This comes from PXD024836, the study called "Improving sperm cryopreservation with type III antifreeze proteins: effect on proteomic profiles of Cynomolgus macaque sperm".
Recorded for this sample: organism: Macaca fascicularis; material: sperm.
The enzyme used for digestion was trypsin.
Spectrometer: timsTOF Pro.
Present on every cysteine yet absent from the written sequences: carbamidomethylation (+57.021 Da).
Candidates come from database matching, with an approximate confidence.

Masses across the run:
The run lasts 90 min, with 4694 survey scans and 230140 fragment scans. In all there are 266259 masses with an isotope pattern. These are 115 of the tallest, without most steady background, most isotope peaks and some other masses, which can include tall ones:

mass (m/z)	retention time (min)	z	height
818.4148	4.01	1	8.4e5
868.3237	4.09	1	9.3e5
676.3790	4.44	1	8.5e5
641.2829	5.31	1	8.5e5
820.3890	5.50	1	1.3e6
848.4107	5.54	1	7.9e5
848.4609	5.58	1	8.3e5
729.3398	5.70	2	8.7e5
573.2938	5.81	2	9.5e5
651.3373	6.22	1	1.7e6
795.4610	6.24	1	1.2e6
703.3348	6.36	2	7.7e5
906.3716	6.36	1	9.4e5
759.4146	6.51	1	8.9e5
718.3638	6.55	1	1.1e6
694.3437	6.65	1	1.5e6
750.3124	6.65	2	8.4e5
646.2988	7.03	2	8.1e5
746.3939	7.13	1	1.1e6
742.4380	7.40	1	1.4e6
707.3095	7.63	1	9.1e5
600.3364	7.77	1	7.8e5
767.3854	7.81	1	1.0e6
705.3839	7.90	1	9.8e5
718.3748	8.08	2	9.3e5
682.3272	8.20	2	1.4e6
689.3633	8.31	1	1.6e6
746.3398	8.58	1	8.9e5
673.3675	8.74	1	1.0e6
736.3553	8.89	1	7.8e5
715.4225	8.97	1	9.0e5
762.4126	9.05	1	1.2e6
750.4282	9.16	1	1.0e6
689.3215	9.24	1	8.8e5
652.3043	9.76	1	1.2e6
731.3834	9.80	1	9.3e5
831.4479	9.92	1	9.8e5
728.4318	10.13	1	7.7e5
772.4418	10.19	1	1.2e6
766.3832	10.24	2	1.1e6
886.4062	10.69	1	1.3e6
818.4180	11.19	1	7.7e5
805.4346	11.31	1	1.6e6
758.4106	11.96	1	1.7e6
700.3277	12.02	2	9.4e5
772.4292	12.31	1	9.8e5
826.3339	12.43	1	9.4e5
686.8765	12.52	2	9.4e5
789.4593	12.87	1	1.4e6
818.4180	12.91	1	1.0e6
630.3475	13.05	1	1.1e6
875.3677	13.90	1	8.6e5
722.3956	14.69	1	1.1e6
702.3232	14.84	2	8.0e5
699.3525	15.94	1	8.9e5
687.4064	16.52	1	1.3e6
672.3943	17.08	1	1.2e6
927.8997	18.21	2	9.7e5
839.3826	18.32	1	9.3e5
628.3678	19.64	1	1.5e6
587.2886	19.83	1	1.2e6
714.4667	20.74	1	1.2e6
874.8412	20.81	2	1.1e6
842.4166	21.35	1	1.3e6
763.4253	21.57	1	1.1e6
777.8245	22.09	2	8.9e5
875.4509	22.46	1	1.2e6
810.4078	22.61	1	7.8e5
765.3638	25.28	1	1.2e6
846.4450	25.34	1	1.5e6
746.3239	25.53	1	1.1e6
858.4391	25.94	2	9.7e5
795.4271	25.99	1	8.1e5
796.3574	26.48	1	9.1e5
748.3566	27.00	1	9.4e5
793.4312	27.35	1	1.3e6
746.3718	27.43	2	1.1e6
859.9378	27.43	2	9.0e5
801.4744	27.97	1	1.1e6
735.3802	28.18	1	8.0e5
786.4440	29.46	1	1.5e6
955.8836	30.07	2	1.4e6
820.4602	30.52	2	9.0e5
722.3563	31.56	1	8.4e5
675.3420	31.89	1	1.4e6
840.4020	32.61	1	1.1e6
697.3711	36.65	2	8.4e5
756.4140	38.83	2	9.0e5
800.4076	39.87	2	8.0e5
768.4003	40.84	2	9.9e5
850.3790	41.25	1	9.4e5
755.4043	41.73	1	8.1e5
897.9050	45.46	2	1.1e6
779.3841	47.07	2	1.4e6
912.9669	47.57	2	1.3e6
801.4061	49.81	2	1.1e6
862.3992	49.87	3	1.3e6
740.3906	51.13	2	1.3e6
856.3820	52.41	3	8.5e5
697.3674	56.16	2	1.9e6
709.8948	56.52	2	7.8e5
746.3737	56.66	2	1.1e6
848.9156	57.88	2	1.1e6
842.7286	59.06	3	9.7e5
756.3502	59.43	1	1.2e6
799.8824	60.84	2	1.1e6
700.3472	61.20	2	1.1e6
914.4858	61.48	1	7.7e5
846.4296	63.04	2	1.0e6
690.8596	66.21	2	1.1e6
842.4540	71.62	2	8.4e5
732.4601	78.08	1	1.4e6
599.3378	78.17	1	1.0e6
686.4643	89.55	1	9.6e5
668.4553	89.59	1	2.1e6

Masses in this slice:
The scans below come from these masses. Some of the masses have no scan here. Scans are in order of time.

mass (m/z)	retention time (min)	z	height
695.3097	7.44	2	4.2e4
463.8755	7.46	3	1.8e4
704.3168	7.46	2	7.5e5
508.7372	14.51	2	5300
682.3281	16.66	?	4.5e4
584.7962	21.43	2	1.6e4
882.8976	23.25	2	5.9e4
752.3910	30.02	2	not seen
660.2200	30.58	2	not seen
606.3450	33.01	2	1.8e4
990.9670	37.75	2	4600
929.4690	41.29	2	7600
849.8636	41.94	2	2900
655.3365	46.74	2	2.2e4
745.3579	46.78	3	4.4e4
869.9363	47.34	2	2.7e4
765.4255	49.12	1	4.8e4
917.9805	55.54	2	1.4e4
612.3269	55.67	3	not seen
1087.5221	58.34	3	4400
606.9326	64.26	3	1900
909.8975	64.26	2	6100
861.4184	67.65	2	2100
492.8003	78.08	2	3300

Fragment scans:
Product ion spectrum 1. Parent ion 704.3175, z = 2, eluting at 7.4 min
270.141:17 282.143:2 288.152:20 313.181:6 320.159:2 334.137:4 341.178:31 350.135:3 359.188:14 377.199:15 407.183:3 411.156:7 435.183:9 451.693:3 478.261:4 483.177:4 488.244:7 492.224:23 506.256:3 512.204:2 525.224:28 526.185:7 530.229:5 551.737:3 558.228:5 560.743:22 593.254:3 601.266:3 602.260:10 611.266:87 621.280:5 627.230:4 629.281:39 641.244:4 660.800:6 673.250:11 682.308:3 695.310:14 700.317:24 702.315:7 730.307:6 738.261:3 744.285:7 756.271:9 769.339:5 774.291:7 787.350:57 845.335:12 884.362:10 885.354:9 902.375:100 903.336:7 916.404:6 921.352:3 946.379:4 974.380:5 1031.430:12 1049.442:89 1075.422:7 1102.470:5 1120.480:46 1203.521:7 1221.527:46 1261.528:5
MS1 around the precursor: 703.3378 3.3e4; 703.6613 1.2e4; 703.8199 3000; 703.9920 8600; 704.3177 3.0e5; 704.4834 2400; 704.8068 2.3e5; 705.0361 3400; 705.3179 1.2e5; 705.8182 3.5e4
Fragment matches: {"270.141": "b3-H2O", "288.152": "b3", "320.159": "int TAF", "334.137": "int AFD", "341.178": "b4-H2O", "359.188": "b4", "377.199": "y3", "411.156": "int DSAH", "435.183": "int TAFD", "451.693": "y8++", "478.261": "a5", "483.177": "int HDTE", "488.244": "b5-H2O", "492.224": "y4", "506.256": "b5", "525.224": "y9++", "551.737": "y10-H2O++", "560.743": "y10++", "602.260": "y11-H2O++", "611.266": "y11++", "621.280": "b6", "629.281": "y5", "660.800": "y12++", "682.308": "y6-H2O", "695.310": "parent-H2O++", "700.317": "y6", "769.339": "y7-H2O", "787.350": "y7", "884.362": "y8-H2O", "885.354": "y8-NH3", "902.375": "y8", "916.404": "b9", "1031.430": "b10", "1049.442": "y9", "1102.470": "y10-H2O", "1120.480": "y10", "1203.521": "y11-H2O", "1221.527": "y11", "1261.528": "b12"}
Top hit: SVTAFDSAHDTEK
Est. probability: 0.99

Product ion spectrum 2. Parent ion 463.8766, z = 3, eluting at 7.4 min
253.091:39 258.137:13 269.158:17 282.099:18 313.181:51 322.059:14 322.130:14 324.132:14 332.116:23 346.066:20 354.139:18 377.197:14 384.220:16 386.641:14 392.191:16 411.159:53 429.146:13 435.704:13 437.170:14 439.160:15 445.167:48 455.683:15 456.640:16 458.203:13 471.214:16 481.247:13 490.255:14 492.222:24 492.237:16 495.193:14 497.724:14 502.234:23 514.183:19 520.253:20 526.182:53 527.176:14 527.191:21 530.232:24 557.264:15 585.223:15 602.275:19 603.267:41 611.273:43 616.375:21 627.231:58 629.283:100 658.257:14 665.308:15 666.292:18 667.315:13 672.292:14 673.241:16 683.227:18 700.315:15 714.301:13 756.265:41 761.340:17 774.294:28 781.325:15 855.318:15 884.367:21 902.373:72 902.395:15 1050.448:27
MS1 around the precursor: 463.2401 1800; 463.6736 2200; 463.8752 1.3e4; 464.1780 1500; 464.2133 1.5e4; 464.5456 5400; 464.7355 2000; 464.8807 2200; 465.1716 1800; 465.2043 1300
Compared with scan 1, the neutral mass is about 18.01 Da lighter. Recurring here: that scan's y3, y5, y6, y8 and y11++. Moved by the same mass: scan 1's b6 to 603.267.
Fragment matches: {"258.137": "y2-H2O", "354.139": "int HDT", "377.197": "y3", "411.159": "int DSAH", "458.203": "parent-NH3+++", "492.237": "y4", "602.275": "y11-H2O++", "603.267": "b6", "611.273": "y11++", "629.283": "y5", "672.292": "b7-H2O", "700.315": "y6", "761.340": "b8", "884.367": "y8-H2O", "902.395": "y8"}
Top hit: S[Dehydrated]VTAFDSAHDTEK
Est. probability: 0.70
Other contenders: SVT[Dehydrated]AFDSAHDTEK [0.15]
The doubt is over which residue is modified.

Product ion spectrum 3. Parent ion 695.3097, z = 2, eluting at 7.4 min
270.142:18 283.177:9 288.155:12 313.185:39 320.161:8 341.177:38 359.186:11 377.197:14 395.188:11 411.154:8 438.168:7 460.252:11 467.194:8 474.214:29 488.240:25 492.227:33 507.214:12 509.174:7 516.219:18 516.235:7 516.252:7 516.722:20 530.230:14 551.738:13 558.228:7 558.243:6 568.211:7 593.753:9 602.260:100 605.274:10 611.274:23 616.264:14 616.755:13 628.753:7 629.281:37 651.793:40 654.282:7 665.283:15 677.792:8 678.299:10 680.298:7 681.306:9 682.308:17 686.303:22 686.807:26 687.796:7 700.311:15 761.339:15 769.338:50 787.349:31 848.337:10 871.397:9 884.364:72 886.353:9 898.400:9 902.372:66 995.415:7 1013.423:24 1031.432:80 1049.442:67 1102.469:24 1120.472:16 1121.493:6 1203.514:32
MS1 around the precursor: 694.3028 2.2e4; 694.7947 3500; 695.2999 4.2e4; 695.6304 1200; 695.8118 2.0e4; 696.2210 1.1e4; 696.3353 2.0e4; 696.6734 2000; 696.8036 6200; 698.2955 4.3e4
Compared with scan 1, this peptide measures about 18.02 Da lighter. Shared peaks include scan 1's b3, b4, y3, y4, y5 and y6. Moved by the same mass: that scan's b9 to 898.400, b10 to 1013.423, y7 to 769.338, y8 to 884.364, y9 to 1031.432.
Fragment matches: {"270.142": "b3-H2O", "288.155": "b3", "341.177": "b4-H2O", "359.186": "b4", "377.197": "y3", "474.214": "y4-H2O", "488.240": "b5-H2O", "492.227": "y4", "507.214": "b10++", "516.219": "y9++", "516.722": "y9++ iso1", "551.738": "y10++", "593.753": "y11-NH3++", "602.260": "y11++", "611.274": "y5-H2O", "629.281": "y5", "651.793": "y12++", "682.308": "y6-H2O", "686.303": "parent-H2O++", "686.807": "parent-H2O++ iso1", "700.311": "y6", "761.339": "b8", "769.338": "y7", "884.364": "y8", "898.400": "b9", "995.415": "b10-H2O", "1013.423": "b10", "1031.432": "y9", "1102.469": "y10", "1203.514": "y11"}
Top hit: SVTAFDS[Dehydrated]AHDTEK
Est. probability: 0.60
Other contenders: SVTAFD[Dehydrated]SAHDTEK [0.20]
The doubt is over which residue is modified.

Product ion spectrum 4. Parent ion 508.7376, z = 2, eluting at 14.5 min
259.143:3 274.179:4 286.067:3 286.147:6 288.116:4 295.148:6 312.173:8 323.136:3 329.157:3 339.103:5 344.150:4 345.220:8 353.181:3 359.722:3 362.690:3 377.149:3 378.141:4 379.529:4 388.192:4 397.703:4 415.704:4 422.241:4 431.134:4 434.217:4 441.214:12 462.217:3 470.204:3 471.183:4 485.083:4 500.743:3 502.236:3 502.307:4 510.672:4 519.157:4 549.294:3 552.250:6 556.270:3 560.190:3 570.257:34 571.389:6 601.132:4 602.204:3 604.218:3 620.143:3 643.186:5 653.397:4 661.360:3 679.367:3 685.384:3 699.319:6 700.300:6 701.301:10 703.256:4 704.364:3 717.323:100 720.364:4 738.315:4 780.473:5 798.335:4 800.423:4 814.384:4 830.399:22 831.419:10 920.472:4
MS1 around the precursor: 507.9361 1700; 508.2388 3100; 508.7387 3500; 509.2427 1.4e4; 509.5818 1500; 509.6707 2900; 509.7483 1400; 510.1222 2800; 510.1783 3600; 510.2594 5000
Fragment matches: {"295.148": "y2-NH3", "312.173": "y2", "415.704": "y6++", "441.214": "y3", "552.250": "y4-H2O", "570.257": "y4", "699.319": "y5-H2O", "700.300": "y5-NH3", "717.323": "y5", "830.399": "y6"}
Top hit: GEIFEEHR
Est. probability: 0.99

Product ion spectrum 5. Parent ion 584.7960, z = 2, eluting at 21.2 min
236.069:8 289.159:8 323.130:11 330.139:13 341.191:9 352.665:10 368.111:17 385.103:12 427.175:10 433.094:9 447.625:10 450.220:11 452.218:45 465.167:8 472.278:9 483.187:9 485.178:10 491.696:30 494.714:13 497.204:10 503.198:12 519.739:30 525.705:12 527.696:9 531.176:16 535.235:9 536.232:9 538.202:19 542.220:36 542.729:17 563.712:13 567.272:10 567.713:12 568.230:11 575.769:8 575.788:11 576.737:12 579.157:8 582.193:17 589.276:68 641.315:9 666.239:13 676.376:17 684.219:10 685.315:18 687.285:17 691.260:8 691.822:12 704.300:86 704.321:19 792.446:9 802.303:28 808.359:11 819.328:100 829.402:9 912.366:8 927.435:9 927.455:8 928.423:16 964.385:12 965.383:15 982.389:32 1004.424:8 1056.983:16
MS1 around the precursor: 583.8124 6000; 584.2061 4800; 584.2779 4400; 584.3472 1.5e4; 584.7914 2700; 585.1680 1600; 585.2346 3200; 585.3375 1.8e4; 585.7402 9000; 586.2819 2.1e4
Fragment matches: {"519.739": "y9-NH3++", "575.788": "parent-H2O++", "685.315": "y6", "927.455": "y8"}
Top hit: IQEIHQESGK
Est. probability: 0.35

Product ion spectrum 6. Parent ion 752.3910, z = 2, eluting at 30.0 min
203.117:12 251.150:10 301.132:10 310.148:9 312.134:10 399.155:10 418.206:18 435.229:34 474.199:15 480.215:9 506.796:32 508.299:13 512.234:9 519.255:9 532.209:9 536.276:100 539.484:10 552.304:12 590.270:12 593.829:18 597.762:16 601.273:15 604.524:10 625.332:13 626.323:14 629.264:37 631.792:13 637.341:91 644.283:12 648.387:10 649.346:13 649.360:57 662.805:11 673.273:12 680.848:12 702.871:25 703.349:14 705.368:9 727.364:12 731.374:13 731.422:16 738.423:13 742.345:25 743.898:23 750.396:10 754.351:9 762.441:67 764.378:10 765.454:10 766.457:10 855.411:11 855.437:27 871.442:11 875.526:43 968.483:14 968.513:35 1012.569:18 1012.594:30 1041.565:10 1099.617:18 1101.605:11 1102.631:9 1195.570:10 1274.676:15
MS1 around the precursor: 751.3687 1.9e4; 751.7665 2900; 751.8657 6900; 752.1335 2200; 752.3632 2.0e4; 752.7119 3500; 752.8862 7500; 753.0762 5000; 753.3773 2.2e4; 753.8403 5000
Fragment matches: {"203.117": "a2", "251.150": "int HL", "399.155": "int SSSH", "418.206": "y3-NH3", "435.229": "y3", "474.199": "b5-H2O", "506.796": "y8++", "519.255": "y4-NH3", "536.276": "y4", "593.829": "y10++", "601.273": "a6", "629.264": "b6", "637.341": "y11++", "649.360": "y5", "702.871": "y12++", "742.345": "b7", "762.441": "y6", "855.437": "b8", "875.526": "y7", "968.513": "b9", "1012.594": "y8", "1099.617": "y9"}
Top hit: VMSSSHLLLTPYR
Est. probability: 0.99

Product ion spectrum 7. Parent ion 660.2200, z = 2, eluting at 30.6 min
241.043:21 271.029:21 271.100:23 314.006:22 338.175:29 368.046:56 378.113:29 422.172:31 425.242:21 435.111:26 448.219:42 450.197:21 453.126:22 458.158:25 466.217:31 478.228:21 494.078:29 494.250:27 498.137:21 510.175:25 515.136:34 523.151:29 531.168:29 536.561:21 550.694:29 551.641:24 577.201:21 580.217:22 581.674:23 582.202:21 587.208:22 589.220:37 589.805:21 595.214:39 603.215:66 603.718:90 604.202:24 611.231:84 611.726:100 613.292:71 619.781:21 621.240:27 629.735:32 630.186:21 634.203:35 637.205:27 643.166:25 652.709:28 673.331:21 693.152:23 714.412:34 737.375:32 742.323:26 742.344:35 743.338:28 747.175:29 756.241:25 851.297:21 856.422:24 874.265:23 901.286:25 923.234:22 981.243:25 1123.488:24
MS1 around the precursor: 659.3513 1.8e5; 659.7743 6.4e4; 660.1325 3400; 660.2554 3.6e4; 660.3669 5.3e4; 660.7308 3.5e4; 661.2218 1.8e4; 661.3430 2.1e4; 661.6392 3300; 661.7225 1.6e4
Fragment matches: no assignments
Top hit: unidentified

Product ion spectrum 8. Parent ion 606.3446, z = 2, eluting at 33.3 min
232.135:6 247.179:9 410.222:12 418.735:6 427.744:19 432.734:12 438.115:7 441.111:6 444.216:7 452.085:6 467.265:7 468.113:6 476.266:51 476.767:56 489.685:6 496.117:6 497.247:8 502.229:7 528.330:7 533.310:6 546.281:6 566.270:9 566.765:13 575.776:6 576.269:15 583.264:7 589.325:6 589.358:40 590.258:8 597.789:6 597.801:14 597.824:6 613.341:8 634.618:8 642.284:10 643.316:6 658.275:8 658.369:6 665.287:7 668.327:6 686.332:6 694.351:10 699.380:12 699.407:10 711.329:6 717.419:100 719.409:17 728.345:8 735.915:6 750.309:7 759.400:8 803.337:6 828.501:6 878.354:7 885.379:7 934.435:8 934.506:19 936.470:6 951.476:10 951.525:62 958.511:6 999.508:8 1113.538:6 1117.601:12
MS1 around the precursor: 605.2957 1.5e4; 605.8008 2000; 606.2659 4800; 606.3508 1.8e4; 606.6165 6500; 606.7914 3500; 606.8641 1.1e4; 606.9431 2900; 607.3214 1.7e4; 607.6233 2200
Fragment matches: {"418.735": "y7-H2O++", "427.744": "y7++", "467.265": "y8-H2O++", "476.266": "y8++", "476.767": "y8++ iso1", "589.358": "y5", "597.824": "parent-NH3++", "699.407": "y6-H2O", "717.419": "y6", "934.506": "y8-NH3", "951.525": "y8"}
Top hit: FLPHQTVTIR
Est. probability: 0.80

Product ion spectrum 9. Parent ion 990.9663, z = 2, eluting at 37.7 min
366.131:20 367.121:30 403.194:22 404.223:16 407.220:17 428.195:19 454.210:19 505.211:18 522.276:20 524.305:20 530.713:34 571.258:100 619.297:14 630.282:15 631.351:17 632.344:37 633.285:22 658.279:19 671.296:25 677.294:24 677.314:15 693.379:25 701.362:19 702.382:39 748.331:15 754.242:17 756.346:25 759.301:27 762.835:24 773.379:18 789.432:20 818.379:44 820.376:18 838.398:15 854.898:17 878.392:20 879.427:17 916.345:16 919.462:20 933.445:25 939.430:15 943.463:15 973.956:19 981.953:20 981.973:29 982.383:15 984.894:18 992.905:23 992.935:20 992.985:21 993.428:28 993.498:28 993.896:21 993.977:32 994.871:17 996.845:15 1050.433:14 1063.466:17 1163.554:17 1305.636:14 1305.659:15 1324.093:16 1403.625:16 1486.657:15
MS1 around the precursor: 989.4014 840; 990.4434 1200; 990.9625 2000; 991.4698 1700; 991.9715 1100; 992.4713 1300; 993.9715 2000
Fragment matches: {"403.194": "b4", "404.223": "y4", "571.258": "b5-H2O", "631.351": "y6", "702.382": "y7", "818.379": "b8", "981.973": "parent-H2O++", "1063.466": "b11", "1163.554": "y12", "1305.636": "y14"}
Top hit: GPFTWSAASGTSEAQVSAAR
Est. probability: 0.90

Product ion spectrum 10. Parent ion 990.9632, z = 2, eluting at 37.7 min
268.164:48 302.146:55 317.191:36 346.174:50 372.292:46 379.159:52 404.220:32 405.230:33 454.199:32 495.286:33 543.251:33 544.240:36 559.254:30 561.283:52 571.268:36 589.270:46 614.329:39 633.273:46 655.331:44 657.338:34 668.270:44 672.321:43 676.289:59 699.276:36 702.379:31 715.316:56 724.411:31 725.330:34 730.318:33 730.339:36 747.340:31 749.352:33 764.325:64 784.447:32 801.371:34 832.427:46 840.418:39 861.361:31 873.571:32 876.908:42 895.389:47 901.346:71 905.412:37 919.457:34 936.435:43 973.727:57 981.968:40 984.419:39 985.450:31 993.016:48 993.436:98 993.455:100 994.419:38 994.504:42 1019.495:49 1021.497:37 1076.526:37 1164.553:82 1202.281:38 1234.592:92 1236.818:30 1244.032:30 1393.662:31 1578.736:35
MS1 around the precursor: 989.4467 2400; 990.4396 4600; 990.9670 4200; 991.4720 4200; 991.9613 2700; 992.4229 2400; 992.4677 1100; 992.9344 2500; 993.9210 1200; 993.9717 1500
Fragment matches: {"302.146": "b3", "317.191": "y3", "346.174": "int PFT", "404.220": "y4", "571.268": "b5-H2O", "589.270": "b5", "614.329": "y6-NH3", "676.289": "b6", "702.379": "y7", "747.340": "b7", "905.412": "b9", "981.968": "parent-H2O++", "1019.495": "y10", "1076.526": "y11", "1234.592": "y13", "1578.736": "y16"}
Top hit: GPFTWSAASGTSEAQVSAAR
Est. probability: 0.90

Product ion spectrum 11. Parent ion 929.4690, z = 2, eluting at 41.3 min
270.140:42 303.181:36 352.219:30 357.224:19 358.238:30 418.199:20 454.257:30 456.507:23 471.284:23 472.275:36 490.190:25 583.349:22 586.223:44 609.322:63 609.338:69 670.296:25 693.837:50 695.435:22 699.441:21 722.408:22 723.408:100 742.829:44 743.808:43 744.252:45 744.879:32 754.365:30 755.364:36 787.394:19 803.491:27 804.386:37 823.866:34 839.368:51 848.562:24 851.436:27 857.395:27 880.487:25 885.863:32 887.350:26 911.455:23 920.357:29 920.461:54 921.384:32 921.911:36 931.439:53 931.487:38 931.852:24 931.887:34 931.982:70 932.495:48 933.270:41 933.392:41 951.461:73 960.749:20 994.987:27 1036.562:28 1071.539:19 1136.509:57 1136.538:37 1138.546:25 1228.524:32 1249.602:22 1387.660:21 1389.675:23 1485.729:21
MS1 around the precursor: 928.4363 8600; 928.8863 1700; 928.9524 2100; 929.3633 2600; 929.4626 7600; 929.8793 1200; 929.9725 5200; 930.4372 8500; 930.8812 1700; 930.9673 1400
Fragment matches: {"303.181": "y3", "418.199": "y4", "454.257": "b5-H2O", "472.275": "b5", "609.338": "b6", "693.837": "y13++", "722.408": "b7", "787.394": "y8", "920.461": "parent-H2O++", "1071.539": "b10", "1136.538": "y11", "1249.602": "y12", "1485.729": "y14"}
Top hit: ASTLVHLGEYQAAVDGAR
Est. probability: 0.80

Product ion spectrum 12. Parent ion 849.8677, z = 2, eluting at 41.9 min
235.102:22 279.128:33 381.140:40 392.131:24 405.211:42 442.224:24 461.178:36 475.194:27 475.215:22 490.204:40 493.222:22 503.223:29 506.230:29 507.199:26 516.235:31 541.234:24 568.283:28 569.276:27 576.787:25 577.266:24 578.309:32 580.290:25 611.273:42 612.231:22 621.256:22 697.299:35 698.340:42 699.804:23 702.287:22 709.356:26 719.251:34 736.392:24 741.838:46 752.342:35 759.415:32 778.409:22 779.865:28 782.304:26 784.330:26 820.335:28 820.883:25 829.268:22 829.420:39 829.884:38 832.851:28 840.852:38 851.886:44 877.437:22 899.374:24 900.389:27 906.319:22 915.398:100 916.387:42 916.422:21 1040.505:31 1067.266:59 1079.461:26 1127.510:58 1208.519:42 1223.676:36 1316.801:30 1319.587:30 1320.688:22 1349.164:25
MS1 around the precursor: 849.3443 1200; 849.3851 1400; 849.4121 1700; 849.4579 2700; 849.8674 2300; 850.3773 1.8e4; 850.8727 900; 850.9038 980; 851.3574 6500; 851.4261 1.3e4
Fragment matches: {"475.215": "b4-H2O", "493.222": "b4", "541.234": "y4", "741.838": "y11++", "784.330": "b6", "840.852": "parent-H2O++", "915.398": "y7", "1319.587": "y10"}
Top hit: TDYIQYPNYCSFK
Est. probability: 0.75

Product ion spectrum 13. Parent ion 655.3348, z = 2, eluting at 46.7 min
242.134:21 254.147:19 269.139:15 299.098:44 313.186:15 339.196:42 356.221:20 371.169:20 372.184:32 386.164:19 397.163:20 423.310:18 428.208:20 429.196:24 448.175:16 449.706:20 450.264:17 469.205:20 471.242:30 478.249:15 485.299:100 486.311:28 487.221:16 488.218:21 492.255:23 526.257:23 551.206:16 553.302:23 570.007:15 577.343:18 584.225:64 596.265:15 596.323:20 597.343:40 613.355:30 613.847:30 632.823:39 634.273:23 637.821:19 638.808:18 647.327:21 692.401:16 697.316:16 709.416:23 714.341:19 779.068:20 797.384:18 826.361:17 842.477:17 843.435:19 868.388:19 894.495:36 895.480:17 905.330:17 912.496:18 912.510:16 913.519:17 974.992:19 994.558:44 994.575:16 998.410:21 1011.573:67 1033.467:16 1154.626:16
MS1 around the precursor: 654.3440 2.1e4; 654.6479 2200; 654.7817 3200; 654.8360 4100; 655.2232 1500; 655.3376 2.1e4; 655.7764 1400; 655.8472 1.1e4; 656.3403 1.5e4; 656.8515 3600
Fragment matches: no assignments
Top hit: no confident match

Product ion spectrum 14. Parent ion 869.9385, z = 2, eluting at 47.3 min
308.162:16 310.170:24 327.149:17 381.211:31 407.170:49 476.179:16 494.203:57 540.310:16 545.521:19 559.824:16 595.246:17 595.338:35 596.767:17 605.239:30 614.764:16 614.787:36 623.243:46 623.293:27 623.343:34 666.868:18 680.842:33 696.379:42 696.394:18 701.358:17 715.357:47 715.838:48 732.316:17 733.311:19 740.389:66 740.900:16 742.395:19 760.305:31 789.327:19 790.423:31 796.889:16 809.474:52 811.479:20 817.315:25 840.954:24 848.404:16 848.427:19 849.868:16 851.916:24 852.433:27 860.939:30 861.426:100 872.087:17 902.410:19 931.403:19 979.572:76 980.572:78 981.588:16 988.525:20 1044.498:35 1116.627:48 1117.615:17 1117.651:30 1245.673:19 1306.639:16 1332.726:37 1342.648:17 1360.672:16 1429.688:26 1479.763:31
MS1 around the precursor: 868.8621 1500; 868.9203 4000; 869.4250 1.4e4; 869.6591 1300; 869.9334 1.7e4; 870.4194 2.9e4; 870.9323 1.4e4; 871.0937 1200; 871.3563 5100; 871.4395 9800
Fragment matches: {"310.170": "y2", "381.211": "y3", "407.170": "b3", "494.203": "b4", "595.246": "a5", "595.338": "y5", "605.239": "b5-H2O", "623.243": "b5", "623.293": "b11++", "623.343": "y11++", "666.868": "y12++", "696.394": "y6", "715.357": "b13++", "740.389": "y13++", "760.305": "b6", "789.327": "a7", "796.889": "b14++", "809.474": "y7", "817.315": "b7", "860.939": "parent-H2O++", "861.426": "parent-NH3++", "979.572": "y9", "980.572": "y9 iso1", "1116.627": "y10", "1245.673": "y11", "1332.726": "y12", "1429.688": "b13", "1479.763": "y13"}
Top hit: CVFSEHGLLTTIAYK
Est. probability: 0.65
Other contenders: CVFSEHGLLTTLAYK [0.30]
The I/L forms fit the peaks equally well.

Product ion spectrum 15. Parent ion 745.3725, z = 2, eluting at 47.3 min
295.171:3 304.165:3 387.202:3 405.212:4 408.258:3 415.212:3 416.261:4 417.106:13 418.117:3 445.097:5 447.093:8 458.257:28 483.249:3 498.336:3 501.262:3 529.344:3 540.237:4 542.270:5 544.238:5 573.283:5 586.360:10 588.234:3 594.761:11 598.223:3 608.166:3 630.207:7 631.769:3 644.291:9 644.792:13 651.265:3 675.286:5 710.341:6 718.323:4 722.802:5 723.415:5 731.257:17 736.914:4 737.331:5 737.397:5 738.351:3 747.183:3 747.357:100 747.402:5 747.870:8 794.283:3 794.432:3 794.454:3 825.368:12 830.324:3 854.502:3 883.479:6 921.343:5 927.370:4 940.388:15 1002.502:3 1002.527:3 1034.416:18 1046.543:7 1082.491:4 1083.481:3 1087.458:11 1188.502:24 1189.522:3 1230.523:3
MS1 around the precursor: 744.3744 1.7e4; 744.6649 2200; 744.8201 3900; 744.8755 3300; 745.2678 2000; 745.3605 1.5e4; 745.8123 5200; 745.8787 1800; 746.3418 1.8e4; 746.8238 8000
Fragment matches: no assignments
Top hit: unidentified

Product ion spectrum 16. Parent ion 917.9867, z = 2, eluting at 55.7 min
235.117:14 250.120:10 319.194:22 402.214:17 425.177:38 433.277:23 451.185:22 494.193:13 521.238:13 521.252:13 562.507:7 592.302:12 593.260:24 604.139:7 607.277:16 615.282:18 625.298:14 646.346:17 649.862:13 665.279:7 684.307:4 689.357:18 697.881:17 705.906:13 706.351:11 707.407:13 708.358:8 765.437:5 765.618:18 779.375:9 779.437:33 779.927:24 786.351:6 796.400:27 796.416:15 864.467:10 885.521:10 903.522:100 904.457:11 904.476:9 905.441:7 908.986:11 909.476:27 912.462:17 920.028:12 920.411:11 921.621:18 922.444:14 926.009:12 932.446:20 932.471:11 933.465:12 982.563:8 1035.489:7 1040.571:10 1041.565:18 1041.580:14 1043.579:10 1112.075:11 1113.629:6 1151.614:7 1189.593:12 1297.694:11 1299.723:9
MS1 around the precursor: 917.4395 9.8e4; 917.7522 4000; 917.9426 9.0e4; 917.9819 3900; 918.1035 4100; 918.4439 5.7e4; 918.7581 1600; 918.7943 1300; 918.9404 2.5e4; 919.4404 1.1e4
Fragment matches: {"250.120": "a2", "319.194": "y3", "425.177": "b3", "521.238": "b4-NH3", "607.277": "b5-H2O", "625.298": "b5", "705.906": "y13++", "706.351": "b6-H2O", "779.437": "y14++", "885.521": "y8-H2O", "903.522": "y8", "904.457": "a8", "908.986": "parent-H2O++", "909.476": "parent-NH3++", "932.471": "b8", "1040.571": "y9", "1297.694": "y12"}
Top hit: NYFISVAHPNLFIATK
Est. probability: 0.90

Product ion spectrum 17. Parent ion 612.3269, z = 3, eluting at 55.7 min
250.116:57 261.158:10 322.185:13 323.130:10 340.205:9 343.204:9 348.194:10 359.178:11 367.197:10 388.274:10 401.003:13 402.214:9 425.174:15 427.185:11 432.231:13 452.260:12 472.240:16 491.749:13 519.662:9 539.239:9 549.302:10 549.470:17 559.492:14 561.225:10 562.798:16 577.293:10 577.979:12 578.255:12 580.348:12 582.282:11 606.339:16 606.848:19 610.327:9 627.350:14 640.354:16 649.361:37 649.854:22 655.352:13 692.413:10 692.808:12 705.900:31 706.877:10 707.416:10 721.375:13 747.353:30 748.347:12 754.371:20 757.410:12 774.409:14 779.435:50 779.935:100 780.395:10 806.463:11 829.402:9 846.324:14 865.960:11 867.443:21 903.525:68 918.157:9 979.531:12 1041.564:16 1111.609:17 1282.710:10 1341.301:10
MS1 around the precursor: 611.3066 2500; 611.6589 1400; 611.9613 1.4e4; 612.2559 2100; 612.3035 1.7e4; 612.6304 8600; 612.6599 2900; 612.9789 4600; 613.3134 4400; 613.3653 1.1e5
Same neutral mass as scan 16, at another charge and at about the same time. The peaks in common include scan 16's b3, y8, y13++ and y14++.
Fragment matches: {"250.116": "a2", "425.174": "b3", "452.260": "y8++", "640.354": "y12-H2O++", "649.361": "y12++", "692.413": "y6", "705.900": "y13++", "779.435": "y14++", "806.463": "y7", "903.525": "y8", "1111.609": "y10"}
Top hit: NYFISVAHPNLFIATK
Est. probability: 0.90

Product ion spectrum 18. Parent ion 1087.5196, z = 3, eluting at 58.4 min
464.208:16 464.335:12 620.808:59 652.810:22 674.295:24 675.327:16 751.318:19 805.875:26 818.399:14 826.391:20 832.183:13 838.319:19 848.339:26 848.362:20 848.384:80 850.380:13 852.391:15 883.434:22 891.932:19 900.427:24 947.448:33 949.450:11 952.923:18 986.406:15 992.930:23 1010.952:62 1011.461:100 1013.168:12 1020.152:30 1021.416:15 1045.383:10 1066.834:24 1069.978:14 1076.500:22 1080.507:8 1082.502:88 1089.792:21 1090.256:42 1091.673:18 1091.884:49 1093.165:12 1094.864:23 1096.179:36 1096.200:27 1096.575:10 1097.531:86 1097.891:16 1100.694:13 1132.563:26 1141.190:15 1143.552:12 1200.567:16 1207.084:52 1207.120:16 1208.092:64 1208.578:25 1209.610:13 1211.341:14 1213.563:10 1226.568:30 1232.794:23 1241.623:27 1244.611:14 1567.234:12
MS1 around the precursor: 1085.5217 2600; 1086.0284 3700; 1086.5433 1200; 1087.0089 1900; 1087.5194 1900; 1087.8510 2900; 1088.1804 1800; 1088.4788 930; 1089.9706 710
Fragment matches: {"464.208": "int TTNF", "620.808": "y11++", "751.318": "y6", "818.399": "b7", "826.391": "y15++", "848.384": "y7", "947.448": "b8", "1010.952": "b19++", "1011.461": "b19++ iso1", "1143.552": "y10", "1207.084": "b23++", "1213.563": "y23-NH3++"}
Top hit: RDAQSFLEAAGTTNFPANEPPVVPDESCLK
Est. probability: 0.60

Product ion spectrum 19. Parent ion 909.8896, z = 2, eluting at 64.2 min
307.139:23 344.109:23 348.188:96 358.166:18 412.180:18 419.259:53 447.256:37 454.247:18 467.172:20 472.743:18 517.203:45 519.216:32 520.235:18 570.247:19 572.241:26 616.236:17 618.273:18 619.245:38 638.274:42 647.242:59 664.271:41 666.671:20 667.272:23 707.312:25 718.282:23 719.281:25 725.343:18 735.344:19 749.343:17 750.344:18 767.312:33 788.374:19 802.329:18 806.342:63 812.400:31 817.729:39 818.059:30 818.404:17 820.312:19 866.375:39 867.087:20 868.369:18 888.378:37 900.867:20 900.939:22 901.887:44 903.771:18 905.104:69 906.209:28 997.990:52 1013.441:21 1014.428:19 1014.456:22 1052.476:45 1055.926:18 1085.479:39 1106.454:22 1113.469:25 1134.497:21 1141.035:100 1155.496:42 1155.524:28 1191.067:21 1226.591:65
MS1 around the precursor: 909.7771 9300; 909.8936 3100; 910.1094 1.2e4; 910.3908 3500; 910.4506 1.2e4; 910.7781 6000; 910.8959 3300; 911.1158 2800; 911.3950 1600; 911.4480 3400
Fragment matches: {"307.139": "y2", "467.172": "y3", "517.203": "b5", "638.274": "y4", "647.242": "b6-NH3", "664.271": "b6", "718.282": "b7-NH3", "767.312": "y5", "806.342": "b8", "866.375": "y6", "1013.441": "y7", "1052.476": "b10", "1155.524": "y9"}
Top hit: GVMDNFAAFVEK[Carbamyl]CCK
Est. probability: 0.90

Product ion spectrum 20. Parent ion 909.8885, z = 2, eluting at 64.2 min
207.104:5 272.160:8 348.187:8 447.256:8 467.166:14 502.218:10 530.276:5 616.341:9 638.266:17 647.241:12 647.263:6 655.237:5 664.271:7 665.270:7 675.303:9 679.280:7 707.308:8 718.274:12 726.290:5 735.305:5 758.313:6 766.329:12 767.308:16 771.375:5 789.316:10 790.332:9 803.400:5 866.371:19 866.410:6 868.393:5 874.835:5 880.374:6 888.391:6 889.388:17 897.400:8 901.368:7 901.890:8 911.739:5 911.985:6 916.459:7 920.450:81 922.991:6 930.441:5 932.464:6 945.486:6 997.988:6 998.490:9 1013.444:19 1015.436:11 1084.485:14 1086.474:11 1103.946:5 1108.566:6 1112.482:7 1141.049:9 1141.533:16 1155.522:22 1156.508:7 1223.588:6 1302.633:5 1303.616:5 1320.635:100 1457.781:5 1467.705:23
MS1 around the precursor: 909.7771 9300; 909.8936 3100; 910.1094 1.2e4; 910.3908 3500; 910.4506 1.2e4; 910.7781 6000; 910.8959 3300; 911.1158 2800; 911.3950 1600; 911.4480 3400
The same precursor as scan 19 and at about the same time. Shared peaks include scan 19's b6, y3, y4, y5, y6, y7 and y9.
Fragment matches: {"467.166": "y3", "638.266": "y4", "647.241": "b6-NH3", "664.271": "b6", "707.308": "a7", "718.274": "b7-NH3", "735.305": "b7", "766.329": "y12++", "767.308": "y5", "789.316": "b8-NH3", "866.371": "y6", "901.368": "parent-NH3++", "1013.444": "y7", "1084.485": "y8", "1155.522": "y9"}
Top hit: GVMDNFAAFVEK[Carbamyl]CCK
Est. probability: 0.80
Other contenders: GVMDNFAAFVEKCCK[Carbamyl] [0.05]
The doubt is over which residue is modified.

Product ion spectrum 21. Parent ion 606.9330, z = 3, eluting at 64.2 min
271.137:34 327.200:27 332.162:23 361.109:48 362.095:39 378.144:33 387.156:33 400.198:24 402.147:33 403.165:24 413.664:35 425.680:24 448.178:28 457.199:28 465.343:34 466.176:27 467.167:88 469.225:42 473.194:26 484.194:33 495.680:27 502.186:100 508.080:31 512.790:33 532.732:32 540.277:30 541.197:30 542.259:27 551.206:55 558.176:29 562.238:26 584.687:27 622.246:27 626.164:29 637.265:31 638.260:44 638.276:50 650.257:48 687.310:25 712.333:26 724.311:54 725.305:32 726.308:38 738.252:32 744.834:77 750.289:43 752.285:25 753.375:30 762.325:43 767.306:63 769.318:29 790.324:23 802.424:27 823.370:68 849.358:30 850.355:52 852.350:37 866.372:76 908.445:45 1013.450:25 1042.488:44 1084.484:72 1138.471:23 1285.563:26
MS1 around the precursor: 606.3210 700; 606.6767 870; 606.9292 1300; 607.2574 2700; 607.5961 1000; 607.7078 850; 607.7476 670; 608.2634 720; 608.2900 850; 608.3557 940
Same neutral mass as scan 19, in a different charge state and at about the same time. Recurring here: that scan's y3, y4, y5, y6 and y7.
Fragment matches: {"403.165": "b4", "448.178": "int DNFA", "467.167": "y3", "638.276": "y4", "750.289": "y5-NH3", "767.306": "y5", "849.358": "y6-NH3", "866.372": "y6", "1013.450": "y7", "1084.484": "y8", "1285.563": "y10-NH3"}
Top hit: GVMDNFAAFVEK[Carbamyl]CCK
Est. probability: 0.90

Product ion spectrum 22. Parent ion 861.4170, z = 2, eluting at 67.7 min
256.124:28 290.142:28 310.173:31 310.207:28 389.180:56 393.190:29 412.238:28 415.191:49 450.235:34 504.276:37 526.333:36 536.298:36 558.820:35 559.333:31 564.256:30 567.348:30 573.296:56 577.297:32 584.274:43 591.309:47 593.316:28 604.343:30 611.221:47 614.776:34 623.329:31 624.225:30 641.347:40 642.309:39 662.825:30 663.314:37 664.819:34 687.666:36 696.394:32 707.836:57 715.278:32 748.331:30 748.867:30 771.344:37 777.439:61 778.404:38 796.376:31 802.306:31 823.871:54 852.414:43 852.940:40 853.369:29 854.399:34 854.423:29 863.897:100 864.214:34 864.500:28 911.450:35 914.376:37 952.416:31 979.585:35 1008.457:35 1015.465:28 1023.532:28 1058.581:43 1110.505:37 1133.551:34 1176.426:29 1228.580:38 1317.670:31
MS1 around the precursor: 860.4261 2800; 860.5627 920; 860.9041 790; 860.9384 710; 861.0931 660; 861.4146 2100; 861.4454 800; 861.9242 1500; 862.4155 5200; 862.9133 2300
Fragment matches: no assignments
Top hit: unknown

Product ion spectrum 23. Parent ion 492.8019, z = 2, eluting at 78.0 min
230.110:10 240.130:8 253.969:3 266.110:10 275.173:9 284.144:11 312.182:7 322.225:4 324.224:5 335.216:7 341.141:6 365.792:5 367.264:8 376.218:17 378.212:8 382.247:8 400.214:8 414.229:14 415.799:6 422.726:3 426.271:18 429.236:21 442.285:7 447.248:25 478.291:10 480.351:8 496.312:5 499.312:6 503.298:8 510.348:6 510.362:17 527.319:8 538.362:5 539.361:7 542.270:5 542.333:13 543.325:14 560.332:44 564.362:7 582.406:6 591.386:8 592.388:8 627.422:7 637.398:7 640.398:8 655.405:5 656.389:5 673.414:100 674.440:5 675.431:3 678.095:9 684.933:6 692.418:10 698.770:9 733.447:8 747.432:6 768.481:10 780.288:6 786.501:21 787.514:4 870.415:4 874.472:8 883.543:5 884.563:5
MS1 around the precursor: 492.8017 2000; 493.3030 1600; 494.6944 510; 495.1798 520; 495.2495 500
Fragment matches: {"275.173": "y2", "324.224": "int PLI", "376.218": "y3", "414.229": "int LATQ", "429.236": "y4-H2O", "442.285": "y8++", "447.248": "y4", "510.362": "a5", "538.362": "b5", "542.333": "y5-H2O", "560.332": "y5", "591.386": "b6-H2O", "655.405": "y6-H2O", "656.389": "y6-NH3", "673.414": "y6", "692.418": "b7-H2O", "768.481": "y7-H2O", "786.501": "y7", "883.543": "y8"}
Top hit: TPLILATQK
Est. probability: 0.99

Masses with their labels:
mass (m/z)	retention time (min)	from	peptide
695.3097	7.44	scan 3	SVTAFDS[Dehydrated]AHDTEK (uncertain)
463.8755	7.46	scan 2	S[Dehydrated]VTAFDSAHDTEK (site uncertain)
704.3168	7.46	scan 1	SVTAFDSAHDTEK
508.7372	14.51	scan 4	GEIFEEHR
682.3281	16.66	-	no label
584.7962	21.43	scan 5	IQEIHQESGK (only a guess)
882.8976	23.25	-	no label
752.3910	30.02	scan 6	VMSSSHLLLTPYR
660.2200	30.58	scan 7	no label
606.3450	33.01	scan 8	FLPHQTVTIR (uncertain)
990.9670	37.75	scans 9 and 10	GPFTWSAASGTSEAQVSAAR
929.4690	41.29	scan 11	ASTLVHLGEYQAAVDGAR (uncertain)
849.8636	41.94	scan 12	TDYIQYPNYCSFK (uncertain)
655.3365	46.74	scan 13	no label
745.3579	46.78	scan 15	no label
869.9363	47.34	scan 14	CVFSEHGLLTTIAYK (I or L uncertain)
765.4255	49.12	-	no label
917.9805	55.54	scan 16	NYFISVAHPNLFIATK
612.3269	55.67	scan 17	NYFISVAHPNLFIATK
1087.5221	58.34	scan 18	RDAQSFLEAAGTTNFPANEPPVVPDESCLK (uncertain)
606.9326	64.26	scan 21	GVMDNFAAFVEK[Carbamyl]CCK
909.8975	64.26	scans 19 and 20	GVMDNFAAFVEK[Carbamyl]CCK
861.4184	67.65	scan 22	no label
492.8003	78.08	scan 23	TPLILATQK